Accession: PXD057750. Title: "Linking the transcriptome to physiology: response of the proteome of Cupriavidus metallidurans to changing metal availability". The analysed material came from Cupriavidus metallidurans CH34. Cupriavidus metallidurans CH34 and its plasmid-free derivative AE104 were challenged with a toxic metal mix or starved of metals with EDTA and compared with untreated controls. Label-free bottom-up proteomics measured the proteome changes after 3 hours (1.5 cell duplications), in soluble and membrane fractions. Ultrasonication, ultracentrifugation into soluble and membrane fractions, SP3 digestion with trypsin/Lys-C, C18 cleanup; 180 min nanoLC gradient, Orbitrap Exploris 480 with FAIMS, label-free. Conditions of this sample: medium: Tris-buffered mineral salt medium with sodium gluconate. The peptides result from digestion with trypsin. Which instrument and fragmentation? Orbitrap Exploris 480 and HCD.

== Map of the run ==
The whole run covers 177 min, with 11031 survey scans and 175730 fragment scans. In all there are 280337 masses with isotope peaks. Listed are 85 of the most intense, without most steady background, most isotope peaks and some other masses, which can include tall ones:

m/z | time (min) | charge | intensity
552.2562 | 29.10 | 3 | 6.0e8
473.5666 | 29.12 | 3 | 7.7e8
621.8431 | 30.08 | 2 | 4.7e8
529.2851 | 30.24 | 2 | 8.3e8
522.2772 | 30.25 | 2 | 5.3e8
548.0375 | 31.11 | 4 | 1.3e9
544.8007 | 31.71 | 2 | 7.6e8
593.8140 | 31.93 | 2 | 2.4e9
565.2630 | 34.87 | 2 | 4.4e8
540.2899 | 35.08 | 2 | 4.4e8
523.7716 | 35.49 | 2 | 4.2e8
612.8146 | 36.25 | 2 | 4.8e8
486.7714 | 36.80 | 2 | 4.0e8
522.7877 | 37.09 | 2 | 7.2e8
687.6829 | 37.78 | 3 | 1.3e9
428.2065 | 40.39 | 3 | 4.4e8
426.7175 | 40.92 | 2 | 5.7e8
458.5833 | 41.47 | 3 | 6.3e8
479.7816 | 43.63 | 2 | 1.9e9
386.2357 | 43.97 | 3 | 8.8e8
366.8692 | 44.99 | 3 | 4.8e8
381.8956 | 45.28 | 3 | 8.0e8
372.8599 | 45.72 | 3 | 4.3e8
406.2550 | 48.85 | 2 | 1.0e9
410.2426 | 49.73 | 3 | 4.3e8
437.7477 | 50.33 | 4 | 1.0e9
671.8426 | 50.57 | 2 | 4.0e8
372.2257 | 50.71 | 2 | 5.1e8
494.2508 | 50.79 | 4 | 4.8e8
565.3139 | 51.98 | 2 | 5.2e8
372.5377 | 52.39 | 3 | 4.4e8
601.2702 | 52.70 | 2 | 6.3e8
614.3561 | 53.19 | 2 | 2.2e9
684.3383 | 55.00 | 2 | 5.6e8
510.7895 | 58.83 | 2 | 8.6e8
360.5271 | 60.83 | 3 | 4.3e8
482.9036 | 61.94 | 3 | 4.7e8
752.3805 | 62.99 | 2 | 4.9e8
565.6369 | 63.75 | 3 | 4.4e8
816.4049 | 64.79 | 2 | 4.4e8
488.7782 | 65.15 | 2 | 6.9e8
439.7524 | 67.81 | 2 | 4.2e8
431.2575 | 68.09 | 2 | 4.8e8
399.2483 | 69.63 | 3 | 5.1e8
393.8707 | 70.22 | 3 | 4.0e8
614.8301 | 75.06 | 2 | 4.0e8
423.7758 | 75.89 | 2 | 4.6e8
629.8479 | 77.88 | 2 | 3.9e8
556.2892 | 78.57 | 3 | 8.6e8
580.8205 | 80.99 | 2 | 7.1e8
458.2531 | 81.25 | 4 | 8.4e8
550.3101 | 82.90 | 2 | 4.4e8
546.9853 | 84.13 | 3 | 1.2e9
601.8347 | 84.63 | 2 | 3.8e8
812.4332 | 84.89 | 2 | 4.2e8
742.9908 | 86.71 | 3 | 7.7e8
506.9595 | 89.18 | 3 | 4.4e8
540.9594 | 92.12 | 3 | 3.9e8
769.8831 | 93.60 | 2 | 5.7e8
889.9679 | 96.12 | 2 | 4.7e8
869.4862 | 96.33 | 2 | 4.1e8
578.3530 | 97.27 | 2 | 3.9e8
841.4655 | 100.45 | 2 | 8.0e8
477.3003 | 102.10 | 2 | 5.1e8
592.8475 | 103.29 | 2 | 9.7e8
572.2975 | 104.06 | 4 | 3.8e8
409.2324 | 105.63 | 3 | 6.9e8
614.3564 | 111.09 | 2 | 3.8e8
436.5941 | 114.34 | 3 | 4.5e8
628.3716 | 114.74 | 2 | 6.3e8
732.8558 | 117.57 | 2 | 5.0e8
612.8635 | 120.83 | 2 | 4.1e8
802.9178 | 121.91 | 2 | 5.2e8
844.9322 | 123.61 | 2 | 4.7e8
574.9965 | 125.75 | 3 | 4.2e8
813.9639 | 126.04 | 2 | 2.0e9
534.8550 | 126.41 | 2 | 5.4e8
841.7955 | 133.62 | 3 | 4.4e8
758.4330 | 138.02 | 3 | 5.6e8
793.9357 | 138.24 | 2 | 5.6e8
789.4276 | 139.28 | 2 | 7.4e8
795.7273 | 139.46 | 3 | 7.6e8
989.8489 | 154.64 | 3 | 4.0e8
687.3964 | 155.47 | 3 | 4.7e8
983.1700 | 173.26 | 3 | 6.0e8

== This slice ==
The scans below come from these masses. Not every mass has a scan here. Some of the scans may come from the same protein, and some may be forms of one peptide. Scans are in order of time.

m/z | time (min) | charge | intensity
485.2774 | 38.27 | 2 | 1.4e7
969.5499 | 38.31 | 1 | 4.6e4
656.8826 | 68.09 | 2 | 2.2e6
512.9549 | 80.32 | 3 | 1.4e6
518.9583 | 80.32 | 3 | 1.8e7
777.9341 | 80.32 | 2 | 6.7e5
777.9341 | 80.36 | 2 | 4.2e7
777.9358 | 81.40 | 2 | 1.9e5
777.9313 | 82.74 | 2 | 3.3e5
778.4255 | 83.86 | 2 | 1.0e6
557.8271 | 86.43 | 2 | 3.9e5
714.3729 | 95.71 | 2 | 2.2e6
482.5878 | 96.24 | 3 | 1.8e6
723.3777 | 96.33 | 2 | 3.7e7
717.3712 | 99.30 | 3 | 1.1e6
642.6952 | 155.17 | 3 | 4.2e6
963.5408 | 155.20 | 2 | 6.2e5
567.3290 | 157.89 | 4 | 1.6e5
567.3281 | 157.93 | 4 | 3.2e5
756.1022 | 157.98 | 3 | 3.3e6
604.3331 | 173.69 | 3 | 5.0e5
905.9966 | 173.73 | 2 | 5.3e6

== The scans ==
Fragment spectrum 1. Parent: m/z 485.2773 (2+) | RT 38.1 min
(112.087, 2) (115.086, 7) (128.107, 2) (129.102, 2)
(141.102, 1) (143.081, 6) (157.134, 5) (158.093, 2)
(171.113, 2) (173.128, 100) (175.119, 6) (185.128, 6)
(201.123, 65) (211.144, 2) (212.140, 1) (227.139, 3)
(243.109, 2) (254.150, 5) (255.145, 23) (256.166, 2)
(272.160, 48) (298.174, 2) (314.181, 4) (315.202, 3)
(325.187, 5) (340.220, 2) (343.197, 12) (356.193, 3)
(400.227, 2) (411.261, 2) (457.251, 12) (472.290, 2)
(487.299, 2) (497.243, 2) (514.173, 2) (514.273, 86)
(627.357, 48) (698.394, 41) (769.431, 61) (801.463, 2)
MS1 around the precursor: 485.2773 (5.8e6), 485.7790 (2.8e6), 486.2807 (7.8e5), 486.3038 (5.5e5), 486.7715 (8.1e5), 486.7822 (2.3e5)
Matched peaks:
* 173.128 = a2
* 514.273 = y5
* 201.123 = b2
* 769.431 = y8
* 272.160 = b3
* 627.357 = y6
* 255.145 = y2-NH3
* 343.197 = b4
* 457.251 = y4
* 115.086 = internal AA-CO
* 143.081 = internal AA
* 175.119 = y1
* 185.128 = internal LA
* 254.150 = b3-H2O
* 157.134 = internal LA-CO
* 325.187 = b4-H2O
* 314.181 = y6 2+
* 315.202 = a4
* 356.193 = internal LGGQ
* 256.166 = internal LAA
* 243.109 = internal GGQ
* 497.243 = y5-NH3
* 158.093 = y1-NH3
* 112.087 = Imm-R-NH3
* 400.227 = y3
* 171.113 = internal LG
First choice: SLAALGGQPR
ID confidence: 0.99
Also possible: none close

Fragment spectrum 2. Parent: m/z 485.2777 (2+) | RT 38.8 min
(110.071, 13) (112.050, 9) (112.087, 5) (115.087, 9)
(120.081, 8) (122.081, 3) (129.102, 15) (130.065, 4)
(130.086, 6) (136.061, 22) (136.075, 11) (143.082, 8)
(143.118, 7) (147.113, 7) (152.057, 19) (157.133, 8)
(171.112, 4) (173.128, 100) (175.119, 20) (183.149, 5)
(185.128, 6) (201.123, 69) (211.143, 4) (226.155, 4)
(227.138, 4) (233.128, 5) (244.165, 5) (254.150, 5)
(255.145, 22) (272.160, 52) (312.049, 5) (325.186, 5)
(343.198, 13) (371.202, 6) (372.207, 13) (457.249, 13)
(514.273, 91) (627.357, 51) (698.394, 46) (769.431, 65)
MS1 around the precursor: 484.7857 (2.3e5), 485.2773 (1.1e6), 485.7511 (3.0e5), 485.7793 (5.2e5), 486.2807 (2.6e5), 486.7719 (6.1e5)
Same precursor as scan 1. The peaks in common include that scan's b2, b3, b4, y1, y4, y5, y6 and y8.
Matched peaks:
* 173.128 = a2
* 514.273 = y5
* 201.123 = b2
* 769.431 = y8
* 272.160 = b3
* 627.357 = y6
* 255.145 = y2-NH3
* 175.119 = y1
* 457.249 = y4
* 343.198 = b4
* 115.087 = internal AA-CO
* 143.082 = internal AA
* 157.133 = internal LA-CO
* 143.118 = internal LG-CO
* 185.128 = internal LA
* 244.165 = a3
* 325.186 = b4-H2O
* 254.150 = b3-H2O
* 112.087 = Imm-R-NH3
* 171.112 = internal LG
First choice: SLAALGGQPR
ID confidence: 0.99
Also possible: none close

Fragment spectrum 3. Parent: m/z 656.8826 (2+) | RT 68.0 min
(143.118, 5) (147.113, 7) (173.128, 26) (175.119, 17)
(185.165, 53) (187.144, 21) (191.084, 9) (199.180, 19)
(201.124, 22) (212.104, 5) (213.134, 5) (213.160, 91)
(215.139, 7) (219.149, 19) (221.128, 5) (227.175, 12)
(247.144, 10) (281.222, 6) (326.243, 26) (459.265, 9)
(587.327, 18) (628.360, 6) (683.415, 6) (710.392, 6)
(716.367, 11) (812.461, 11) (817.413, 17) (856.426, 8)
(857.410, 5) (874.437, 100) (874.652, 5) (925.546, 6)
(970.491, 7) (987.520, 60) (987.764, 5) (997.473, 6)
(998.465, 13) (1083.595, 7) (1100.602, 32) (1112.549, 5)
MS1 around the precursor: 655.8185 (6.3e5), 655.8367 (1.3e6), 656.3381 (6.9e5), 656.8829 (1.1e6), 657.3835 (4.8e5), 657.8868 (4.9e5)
Matched peaks:
* 874.437 = y8
* 213.160 = b2
* 987.520 = y9
* 185.165 = a2
* 1100.602 = y10
* 326.243 = b3
* 199.180 = internal LL-CO
* 587.327 = y5
* 175.119 = y1
* 817.413 = y7
* 227.175 = internal LL
* 716.367 = y6
* 459.265 = y4
* 856.426 = y8-H2O
* 970.491 = y9-NH3
* 857.410 = y8-NH3
First choice: VLLLGTEQGVQR
ID confidence: 0.99
Also possible: none close

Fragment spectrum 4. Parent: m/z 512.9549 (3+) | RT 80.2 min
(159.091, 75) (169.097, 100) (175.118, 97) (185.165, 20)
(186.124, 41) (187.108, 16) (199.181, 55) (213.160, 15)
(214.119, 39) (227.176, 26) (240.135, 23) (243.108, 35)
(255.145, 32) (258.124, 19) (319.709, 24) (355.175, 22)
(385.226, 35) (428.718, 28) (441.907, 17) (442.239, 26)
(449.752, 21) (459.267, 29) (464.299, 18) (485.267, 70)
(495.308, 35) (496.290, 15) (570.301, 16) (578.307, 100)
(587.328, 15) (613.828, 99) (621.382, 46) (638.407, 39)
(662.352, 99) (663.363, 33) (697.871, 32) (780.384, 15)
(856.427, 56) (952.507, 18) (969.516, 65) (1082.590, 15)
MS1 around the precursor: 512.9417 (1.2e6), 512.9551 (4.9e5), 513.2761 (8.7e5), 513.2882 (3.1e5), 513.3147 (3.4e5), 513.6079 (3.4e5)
Against scan 3, the neutral mass is about 224.09 Da heavier. Recurring here: that scan's y1, y4 and y5.
Matched peaks:
* 175.118 = y1
* 485.267 = y9 2+
* 969.516 = y9
* 856.427 = y8
* 385.226 = y3-NH3
* 243.108 = b3
* 459.267 = y4
* 428.718 = y8 2+
* 442.239 = y4-NH3
* 570.301 = y5-NH3
* 587.328 = y5
* 1082.590 = y10
First choice: GANVLLLGT(-h2o)EQGVQR
ID confidence: 0.65
Also possible: GANVLLLGTE(-h2o)QGVQR 0.25
Positional isomers that this scan does not fully resolve.

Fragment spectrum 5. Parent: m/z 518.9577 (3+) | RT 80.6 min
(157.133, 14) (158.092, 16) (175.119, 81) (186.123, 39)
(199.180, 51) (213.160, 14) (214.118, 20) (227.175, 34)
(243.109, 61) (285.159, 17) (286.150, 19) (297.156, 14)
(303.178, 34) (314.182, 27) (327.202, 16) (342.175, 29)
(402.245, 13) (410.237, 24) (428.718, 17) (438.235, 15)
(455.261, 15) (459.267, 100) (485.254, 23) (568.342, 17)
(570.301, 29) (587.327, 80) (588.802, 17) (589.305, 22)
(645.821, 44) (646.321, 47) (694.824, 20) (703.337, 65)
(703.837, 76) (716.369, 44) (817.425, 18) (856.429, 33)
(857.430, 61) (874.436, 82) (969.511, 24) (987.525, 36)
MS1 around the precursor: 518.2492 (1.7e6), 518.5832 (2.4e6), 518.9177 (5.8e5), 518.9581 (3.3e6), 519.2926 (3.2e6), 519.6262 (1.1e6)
Against scan 3, this peptide measures about 242.10 Da heavier. Recurring here: scan 3's y1, y4, y5, y6, y8 and y9. Moved by the same mass: that scan's b2 to 455.261 (b5 here), b3 to 568.342 (b6 here).
Matched peaks:
* 459.267 = y4
* 874.436 = y8
* 175.119 = y1
* 587.327 = y5
* 243.109 = b3
* 199.180 = internal LL-CO
* 716.369 = y6
* 186.123 = internal NV-CO
* 987.525 = y9
* 303.178 = y2
* 227.175 = internal LL
* 856.429 = y8-H2O
* 342.175 = b4
* 570.301 = y5-NH3
* 314.182 = a4
* 969.511 = y9-H2O
* 485.254 = y9-H2O 2+
* 214.118 = internal NV
* 286.150 = y2-NH3
* 568.342 = b6
* 428.718 = y8-H2O 2+
* 158.092 = y1-NH3
* 327.202 = internal NVL
* 455.261 = b5
* 438.235 = b5-NH3
* 213.160 = internal VL
* 402.245 = y3
First choice: GANVLLLGTEQGVQR
ID confidence: 0.99
Also possible: none close

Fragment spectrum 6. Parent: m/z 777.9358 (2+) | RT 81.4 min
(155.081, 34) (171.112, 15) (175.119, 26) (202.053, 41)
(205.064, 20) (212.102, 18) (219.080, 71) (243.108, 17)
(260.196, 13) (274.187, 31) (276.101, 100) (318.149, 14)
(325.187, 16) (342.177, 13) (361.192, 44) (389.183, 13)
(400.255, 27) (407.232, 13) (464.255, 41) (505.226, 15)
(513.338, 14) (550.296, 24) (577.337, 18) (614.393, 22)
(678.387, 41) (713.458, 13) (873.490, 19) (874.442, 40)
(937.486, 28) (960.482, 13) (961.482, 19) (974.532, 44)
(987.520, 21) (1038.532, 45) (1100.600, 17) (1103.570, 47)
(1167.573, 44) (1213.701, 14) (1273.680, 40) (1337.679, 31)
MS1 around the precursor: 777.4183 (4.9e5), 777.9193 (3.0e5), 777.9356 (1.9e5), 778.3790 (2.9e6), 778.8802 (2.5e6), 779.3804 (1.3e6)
The same neutral mass as scan 5, at another charge. Recurring here: that scan's b3, b4, y1, y8 and y9.
Matched peaks:
* 874.442 = y8
* 175.119 = y1
* 987.520 = y9
* 1100.600 = y10
* 243.108 = b3
* 1213.701 = y11
* 342.177 = b4
First choice: GANVLLLGTEQGVQR
ID confidence: 0.90
Also possible: none close
Likely also present: AM(ox)GLETC(cam)VTLGM(ox)LK, 2+, precursor 778.38. Ions: b2 219.080, y2 260.196, b3 276.101, b4 389.183, y3 407.232, y4 464.255, y5 577.337, y6 678.387, y8 937.486, y9 1038.532, y10 1167.573, y12 1337.679

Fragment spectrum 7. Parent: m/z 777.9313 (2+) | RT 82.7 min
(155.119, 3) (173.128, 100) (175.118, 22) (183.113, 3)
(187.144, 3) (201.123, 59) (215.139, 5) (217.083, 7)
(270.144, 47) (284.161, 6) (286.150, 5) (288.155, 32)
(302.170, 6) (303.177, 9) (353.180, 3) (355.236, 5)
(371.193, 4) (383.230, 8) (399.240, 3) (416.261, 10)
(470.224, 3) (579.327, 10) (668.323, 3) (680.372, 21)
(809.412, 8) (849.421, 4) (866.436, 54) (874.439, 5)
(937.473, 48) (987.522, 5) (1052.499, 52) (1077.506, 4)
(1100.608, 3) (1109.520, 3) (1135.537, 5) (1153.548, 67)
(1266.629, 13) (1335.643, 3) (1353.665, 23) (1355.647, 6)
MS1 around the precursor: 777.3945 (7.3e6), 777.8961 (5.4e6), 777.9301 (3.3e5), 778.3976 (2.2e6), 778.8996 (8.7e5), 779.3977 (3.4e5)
The same neutral mass as scan 5, at another charge, but 2 min later. The peaks in common include that scan's y1, y2, y8 and y9.
Matched peaks:
* 175.118 = y1
* 303.177 = y2
* 286.150 = y2-NH3
* 874.439 = y8
* 987.522 = y9
* 1100.608 = y10
First choice: GANVLLLGTEQGVQR
ID confidence: 0.90
Also possible: none close
Likely also present: SLSLTDAGETYLQR, 2+, precursor 777.39. Ions: b2 201.123, b3 288.155, y3 416.261, y4 579.327, y5 680.372, y6 809.412, y7 866.436, y8 937.473, y9 1052.499, y10 1153.548, y11 1266.629, y12 1353.665

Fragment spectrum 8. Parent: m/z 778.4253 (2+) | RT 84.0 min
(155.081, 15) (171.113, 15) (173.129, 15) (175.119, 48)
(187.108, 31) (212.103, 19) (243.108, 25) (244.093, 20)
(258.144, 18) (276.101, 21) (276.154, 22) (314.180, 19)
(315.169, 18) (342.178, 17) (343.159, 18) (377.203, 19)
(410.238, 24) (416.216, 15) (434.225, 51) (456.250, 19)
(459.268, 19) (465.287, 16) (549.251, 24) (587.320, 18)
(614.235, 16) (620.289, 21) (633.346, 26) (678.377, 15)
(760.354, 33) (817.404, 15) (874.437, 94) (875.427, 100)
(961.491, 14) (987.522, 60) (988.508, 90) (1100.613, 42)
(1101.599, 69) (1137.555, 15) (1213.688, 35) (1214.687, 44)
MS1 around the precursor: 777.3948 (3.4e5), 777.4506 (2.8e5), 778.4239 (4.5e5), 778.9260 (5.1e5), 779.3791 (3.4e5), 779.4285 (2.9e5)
Relative to scan 6, this peptide measures about 0.98 Da heavier. The peaks in common include scan 6's y1, y8, y9, y10 and y11. Shifted by that mass: scan 6's b3 to 244.093, b4 to 343.159.
Matched peaks:
* 874.437 = y8
* 987.522 = y9
* 175.119 = y1
* 1214.687 = y11 isotope
* 1100.613 = y10
* 1213.688 = y11
* 244.093 = b3
* 456.250 = b5
* 459.268 = y4
* 587.320 = y5
* 343.159 = b4
* 817.404 = y7
First choice: GAN(deam)VLLLGTEQGVQR
ID confidence: 0.98
Also possible: none close

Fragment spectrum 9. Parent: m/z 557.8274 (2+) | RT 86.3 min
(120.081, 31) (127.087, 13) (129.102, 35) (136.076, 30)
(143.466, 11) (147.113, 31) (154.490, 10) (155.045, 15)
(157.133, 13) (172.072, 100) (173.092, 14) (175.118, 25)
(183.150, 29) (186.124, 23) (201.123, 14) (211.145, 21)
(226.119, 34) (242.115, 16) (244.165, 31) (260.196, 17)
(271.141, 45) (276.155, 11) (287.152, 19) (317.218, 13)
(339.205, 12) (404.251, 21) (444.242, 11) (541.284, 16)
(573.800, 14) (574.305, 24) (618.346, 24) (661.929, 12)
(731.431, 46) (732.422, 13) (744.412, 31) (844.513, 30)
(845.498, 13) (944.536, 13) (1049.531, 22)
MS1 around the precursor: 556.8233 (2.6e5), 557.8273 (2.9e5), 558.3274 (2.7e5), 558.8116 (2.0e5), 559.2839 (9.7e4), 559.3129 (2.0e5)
Matched peaks:
* 172.072 = b2
* 731.431 = y7
* 271.141 = b3
* 129.102 = y1-H2O
* 147.113 = y1
* 844.513 = y8
* 618.346 = y6
* 404.251 = y4
* 260.196 = y2
* 155.045 = b2-NH3
* 317.218 = y3
First choice: GNVILDVSGLK
ID confidence: 0.99
Also possible: none close

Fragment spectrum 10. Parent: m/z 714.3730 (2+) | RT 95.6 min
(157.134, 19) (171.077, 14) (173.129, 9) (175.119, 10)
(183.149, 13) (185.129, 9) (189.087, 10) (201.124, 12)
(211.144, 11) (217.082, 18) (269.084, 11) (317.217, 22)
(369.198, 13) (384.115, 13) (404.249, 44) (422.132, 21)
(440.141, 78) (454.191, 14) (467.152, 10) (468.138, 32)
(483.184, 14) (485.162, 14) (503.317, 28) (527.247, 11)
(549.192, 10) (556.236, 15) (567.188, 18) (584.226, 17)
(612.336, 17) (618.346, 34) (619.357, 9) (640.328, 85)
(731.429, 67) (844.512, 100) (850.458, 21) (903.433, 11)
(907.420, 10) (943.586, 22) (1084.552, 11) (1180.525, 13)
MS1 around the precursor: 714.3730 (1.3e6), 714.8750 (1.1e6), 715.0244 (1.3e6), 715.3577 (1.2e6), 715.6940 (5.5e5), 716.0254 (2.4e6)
Matched peaks:
* 844.512 = y8
* 731.429 = y7
* 404.249 = y4
* 618.346 = y6
* 468.138 = b5-NH3
* 503.317 = y5
* 317.217 = y3
* 943.586 = y9
* 217.082 = b2
* 584.226 = b6
* 556.236 = a6
* 485.162 = b5
* 384.115 = internal DN(-nh3)GN
* 907.420 = b9-H2O
* 189.087 = a2
* 467.152 = b5-H2O
First choice: TDN(-nh3)GNVILDVSGLK
ID confidence: 0.35
Also possible: TDNGN(-nh3)VILDVSGLK 0.35
Positional isomers that this scan does not fully resolve.

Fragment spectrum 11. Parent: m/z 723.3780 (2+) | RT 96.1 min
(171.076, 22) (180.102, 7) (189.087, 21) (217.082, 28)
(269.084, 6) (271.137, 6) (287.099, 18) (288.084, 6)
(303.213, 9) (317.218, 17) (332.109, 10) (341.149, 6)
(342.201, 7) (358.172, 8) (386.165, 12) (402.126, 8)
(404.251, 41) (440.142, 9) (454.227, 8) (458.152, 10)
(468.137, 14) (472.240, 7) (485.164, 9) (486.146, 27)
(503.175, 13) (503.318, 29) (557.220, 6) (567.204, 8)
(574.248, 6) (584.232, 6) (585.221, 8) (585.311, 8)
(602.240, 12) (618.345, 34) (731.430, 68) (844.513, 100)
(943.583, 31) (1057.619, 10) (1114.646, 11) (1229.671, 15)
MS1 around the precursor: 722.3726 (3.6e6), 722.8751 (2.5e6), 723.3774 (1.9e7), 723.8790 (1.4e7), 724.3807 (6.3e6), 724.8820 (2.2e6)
Relative to scan 9, this peptide measures about 331.10 Da heavier. Recurring here: scan 9's y3, y4, y6, y7 and y8. Shifted by that mass: scan 9's b2 to 503.175 (b5 here), b3 to 602.240 (b6 here).
Matched peaks:
* 844.513 = y8
* 731.430 = y7
* 404.251 = y4
* 618.345 = y6
* 943.583 = y9
* 503.318 = y5
* 217.082 = b2
* 486.146 = b5-NH3
* 189.087 = a2
* 287.099 = internal N(deam)GN
* 317.218 = y3
* 1229.671 = y12
* 503.175 = b5
* 602.240 = b6
* 386.165 = internal N(deam)GNV
* 1114.646 = y11
* 1057.619 = y10
* 332.109 = b3
* 485.164 = b5-H2O
* 402.126 = internal DN(deam)GN
* 342.201 = internal ILD
* 574.248 = a6
* 584.232 = b6-H2O
* 288.084 = internal DN(deam)G
* 271.137 = internal GNV
First choice: TDN(deam)GNVILDVSGLK
ID confidence: 0.99
Also possible: none close

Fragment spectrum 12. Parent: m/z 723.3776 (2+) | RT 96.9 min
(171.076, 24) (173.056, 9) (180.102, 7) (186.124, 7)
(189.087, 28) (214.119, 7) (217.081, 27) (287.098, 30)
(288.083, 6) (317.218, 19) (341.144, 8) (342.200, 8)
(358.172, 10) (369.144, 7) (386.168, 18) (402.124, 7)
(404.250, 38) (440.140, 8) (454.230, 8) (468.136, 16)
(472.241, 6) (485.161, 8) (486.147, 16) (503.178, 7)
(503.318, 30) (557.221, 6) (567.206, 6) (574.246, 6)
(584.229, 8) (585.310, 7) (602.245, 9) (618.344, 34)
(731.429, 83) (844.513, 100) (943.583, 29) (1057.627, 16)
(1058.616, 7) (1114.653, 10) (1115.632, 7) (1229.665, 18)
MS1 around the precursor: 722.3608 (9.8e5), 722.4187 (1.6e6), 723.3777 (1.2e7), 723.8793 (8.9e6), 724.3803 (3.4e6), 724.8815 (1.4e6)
The same precursor as scan 11. The peaks in common include that scan's y5, y6, y7, y8, y9, y10, y11 and y12.
Matched peaks:
* 844.513 = y8
* 731.429 = y7
* 404.250 = y4
* 618.344 = y6
* 503.318 = y5
* 287.098 = internal N(deam)GN
* 943.583 = y9
* 189.087 = a2
* 217.081 = b2
* 317.218 = y3
* 1229.665 = y12
* 386.168 = internal N(deam)GNV
* 1057.627 = y10
* 486.147 = b5-NH3
* 1114.653 = y11
* 602.245 = b6
* 173.056 = internal N(deam)G
* 584.229 = b6-H2O
* 342.200 = internal ILD
* 485.161 = b5-H2O
* 503.178 = b5
* 402.124 = internal DN(deam)GN
* 214.119 = internal NV
* 186.124 = internal NV-CO
* 574.246 = a6
* 288.083 = internal DN(deam)G
First choice: TDN(deam)GNVILDVSGLK
ID confidence: 0.85
Also possible: TDNGN(deam)VILDVSGLK 0.10
Positional isomers that this scan does not fully resolve.

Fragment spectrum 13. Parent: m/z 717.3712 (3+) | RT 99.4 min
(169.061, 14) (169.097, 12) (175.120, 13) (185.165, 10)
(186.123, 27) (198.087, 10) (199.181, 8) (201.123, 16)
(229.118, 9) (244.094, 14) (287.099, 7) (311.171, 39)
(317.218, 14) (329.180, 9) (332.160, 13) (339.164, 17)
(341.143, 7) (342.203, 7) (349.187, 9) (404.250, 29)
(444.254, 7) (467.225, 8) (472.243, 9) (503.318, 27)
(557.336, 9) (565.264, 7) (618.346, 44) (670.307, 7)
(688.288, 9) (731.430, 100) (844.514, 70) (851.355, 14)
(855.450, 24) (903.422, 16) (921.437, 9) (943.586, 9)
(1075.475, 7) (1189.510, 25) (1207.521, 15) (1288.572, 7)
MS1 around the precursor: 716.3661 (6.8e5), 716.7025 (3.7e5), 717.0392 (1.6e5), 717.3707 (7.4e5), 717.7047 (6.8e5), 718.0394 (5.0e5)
Matched peaks:
* 731.430 = y7
* 844.514 = y8
* 618.346 = y6
* 404.250 = y4
* 503.318 = y5
* 1189.510 = b11-H2O
* 339.164 = b4-H2O
* 201.123 = internal LD-CO
* 1207.521 = b11
* 317.218 = y3
* 169.061 = b2-H2O
* 244.094 = b3
* 943.586 = y9
* 229.118 = internal LD
* 342.203 = internal ILD
* 287.099 = internal DNG
* 1075.475 = b10-H2O
* 1288.572 = b12-H2O
First choice: EGGIYK(cm)TDNGNVILDVSGLK
ID confidence: 0.35
Also possible: none close

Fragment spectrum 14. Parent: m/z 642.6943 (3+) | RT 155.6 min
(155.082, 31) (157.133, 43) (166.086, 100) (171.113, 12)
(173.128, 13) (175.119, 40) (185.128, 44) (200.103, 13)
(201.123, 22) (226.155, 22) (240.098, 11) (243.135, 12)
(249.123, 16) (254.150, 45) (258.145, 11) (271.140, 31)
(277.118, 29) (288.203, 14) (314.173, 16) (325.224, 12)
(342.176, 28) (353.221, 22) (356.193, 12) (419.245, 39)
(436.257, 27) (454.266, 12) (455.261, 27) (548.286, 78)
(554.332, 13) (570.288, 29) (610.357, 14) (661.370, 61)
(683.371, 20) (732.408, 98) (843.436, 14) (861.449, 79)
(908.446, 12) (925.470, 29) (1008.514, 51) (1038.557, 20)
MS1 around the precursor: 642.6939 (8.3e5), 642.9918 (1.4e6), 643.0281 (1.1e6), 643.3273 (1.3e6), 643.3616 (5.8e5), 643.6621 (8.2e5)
Matched peaks:
* 166.086 = y1
* 254.150 = internal PGV
* 185.128 = b2
* 157.133 = a2
* 570.288 = b5
* 925.470 = b8
* 353.221 = internal PGVV
* 1038.557 = b9
* 683.371 = b6
* 314.173 = b3
* 454.266 = internal PGVVT
* 908.446 = b8-NH3
* 356.193 = internal QIN
* 258.145 = internal TVG
First choice: ALEQQINQLPGVVTVGLF
ID confidence: 0.90
Also possible: none close

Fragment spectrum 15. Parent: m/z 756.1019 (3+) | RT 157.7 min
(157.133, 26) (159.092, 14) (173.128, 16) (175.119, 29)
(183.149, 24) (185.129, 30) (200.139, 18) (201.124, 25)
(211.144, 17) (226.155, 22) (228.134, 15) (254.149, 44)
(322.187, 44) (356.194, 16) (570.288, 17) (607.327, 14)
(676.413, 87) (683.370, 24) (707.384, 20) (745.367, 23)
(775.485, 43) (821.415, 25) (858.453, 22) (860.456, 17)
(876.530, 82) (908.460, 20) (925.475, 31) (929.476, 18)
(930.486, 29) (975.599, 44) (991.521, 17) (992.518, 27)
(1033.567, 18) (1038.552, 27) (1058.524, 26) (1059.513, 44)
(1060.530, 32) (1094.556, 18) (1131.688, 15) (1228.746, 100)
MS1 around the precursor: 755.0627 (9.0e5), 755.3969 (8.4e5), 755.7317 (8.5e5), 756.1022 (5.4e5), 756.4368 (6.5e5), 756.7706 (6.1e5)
Against scan 14, the neutral mass is about 340.22 Da heavier. Shared peaks include that scan's b2, b5, b6, b8 and b9.
Matched peaks:
* 1228.746 = y12
* 676.413 = y6
* 876.530 = y8
* 975.599 = y9
* 254.149 = internal PGV
* 775.485 = y7
* 925.475 = b8
* 185.129 = b2
* 175.119 = y1
* 1038.552 = b9
* 157.133 = a2
* 201.124 = internal VT
* 683.370 = b6
* 183.149 = internal LP-CO
* 200.139 = internal IN-CO
* 570.288 = b5
* 211.144 = internal LP
* 356.194 = internal QIN
* 173.128 = internal VT-CO
* 228.134 = internal IN
* 1131.688 = y11
First choice: ALEQQINQLPGVVTVGLFALR
ID confidence: 0.99
Also possible: none close

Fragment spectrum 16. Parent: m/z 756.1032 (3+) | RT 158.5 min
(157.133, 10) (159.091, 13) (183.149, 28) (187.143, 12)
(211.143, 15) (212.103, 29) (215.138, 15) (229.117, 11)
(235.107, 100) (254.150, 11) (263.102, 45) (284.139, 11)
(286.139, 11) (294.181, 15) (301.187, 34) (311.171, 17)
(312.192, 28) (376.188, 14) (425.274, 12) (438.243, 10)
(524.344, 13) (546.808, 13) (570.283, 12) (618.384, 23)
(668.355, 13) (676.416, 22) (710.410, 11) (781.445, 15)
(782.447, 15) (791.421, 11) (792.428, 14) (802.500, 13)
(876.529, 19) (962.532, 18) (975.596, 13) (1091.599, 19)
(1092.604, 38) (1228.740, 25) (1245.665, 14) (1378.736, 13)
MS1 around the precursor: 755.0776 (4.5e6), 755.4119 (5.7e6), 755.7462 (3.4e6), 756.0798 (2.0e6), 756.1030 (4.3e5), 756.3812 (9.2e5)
The same precursor as scan 15. The peaks in common include that scan's b5, y6, y8, y9 and y12.
Matched peaks:
* 1228.740 = y12
* 676.416 = y6
* 876.529 = y8
* 975.596 = y9
* 570.283 = b5
* 157.133 = a2
First choice: ALEQQINQLPGVVTVGLFALR
ID confidence: 0.90
Also possible: none close
Likely also present: IDFVSDIAC(cam)PWC(cam)AIGLTSLK, 3+, precursor 756.05. Ions: b2 229.117, b3 376.188, y6 618.384, y8 802.500, y9 962.532, y11 1245.665

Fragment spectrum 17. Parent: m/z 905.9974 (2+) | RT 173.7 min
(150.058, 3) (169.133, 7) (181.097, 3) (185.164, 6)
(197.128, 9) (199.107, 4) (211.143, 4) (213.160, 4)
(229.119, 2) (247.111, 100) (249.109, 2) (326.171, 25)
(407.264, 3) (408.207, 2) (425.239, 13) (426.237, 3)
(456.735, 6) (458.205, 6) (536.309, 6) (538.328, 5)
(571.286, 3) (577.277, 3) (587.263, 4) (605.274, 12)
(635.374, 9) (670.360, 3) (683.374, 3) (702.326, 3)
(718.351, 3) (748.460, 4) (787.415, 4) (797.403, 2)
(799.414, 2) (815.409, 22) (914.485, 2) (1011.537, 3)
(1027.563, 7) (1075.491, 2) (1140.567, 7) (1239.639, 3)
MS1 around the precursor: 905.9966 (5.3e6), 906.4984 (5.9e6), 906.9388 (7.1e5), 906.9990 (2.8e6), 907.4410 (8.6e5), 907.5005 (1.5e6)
Matched peaks:
* 247.111 = y2
* 326.171 = internal PVE
* 425.239 = internal PVEV
* 605.274 = internal PTMGAF
* 197.128 = internal VP
* 635.374 = internal PLPVEV
* 169.133 = internal VP-CO
* 1027.563 = b10
* 185.164 = a2
* 458.205 = internal PTMGA
* 536.309 = internal PLPVE
* 213.160 = b2
* 199.107 = internal PT
* 211.143 = internal PL
* 407.264 = internal PLPV
* 670.360 = b7
* 150.058 = y1
* 181.097 = internal PT-H2O
* 914.485 = b9
* 799.414 = b8-H2O
* 229.119 = internal VE
First choice: LVPTMGAFPLPVEVIPM
ID confidence: 0.85
Also possible: none close

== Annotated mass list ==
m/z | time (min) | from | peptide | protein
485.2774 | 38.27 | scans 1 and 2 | SLAALGGQPR | cbbI2
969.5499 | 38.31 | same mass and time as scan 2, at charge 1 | SLAALGGQPR | cbbI2
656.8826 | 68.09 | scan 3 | VLLLGTEQGVQR | cbbI2
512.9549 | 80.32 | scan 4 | GANVLLLGT(-h2o)EQGVQR (site uncertain) | cbbI2
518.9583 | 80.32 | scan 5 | GANVLLLGTEQGVQR | cbbI2
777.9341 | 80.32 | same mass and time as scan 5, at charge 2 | GANVLLLGTEQGVQR | cbbI2
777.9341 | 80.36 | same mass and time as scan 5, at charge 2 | GANVLLLGTEQGVQR | cbbI2
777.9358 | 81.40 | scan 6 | GANVLLLGTEQGVQR | cbbI2
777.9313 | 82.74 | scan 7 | GANVLLLGTEQGVQR | cbbI2
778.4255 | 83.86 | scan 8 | GAN(deam)VLLLGTEQGVQR | cbbI2
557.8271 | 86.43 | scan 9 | GNVILDVSGLK | cbbI2
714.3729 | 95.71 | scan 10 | TDN(-nh3)GNVILDVSGLK (only a guess) | cbbI2, if the peptide is right
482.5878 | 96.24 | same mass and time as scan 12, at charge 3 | TDN(deam)GNVILDVSGLK (site uncertain) | cbbI2
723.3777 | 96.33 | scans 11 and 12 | TDN(deam)GNVILDVSGLK | cbbI2
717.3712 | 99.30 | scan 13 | EGGIYK(cm)TDNGNVILDVSGLK (only a guess) | cbbI2, if the peptide is right
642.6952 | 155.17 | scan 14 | ALEQQINQLPGVVTVGLF | cbbI2
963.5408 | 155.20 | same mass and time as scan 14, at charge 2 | ALEQQINQLPGVVTVGLF | cbbI2
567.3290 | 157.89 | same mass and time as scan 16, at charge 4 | ALEQQINQLPGVVTVGLFALR | cbbI2
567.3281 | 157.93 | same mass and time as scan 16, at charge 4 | ALEQQINQLPGVVTVGLFALR | cbbI2
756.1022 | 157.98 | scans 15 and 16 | ALEQQINQLPGVVTVGLFALR | cbbI2
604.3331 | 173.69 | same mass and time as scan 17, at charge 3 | LVPTMGAFPLPVEVIPM | cbbI2
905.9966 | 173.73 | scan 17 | LVPTMGAFPLPVEVIPM | cbbI2

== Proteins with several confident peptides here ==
- Scans 1, 2, 3, 4, 5, 6, 7, 8, 9, 11, 12, 14, 15, 16 and 17: 8 peptides of Ribose-5-phosphate isomerase A (cbbI2, Q1LLK9). These scans cover residues 126-142, 150-159, 171-184 and 190-225 of its 228 residues. Scans 10 and 13 may belong here too.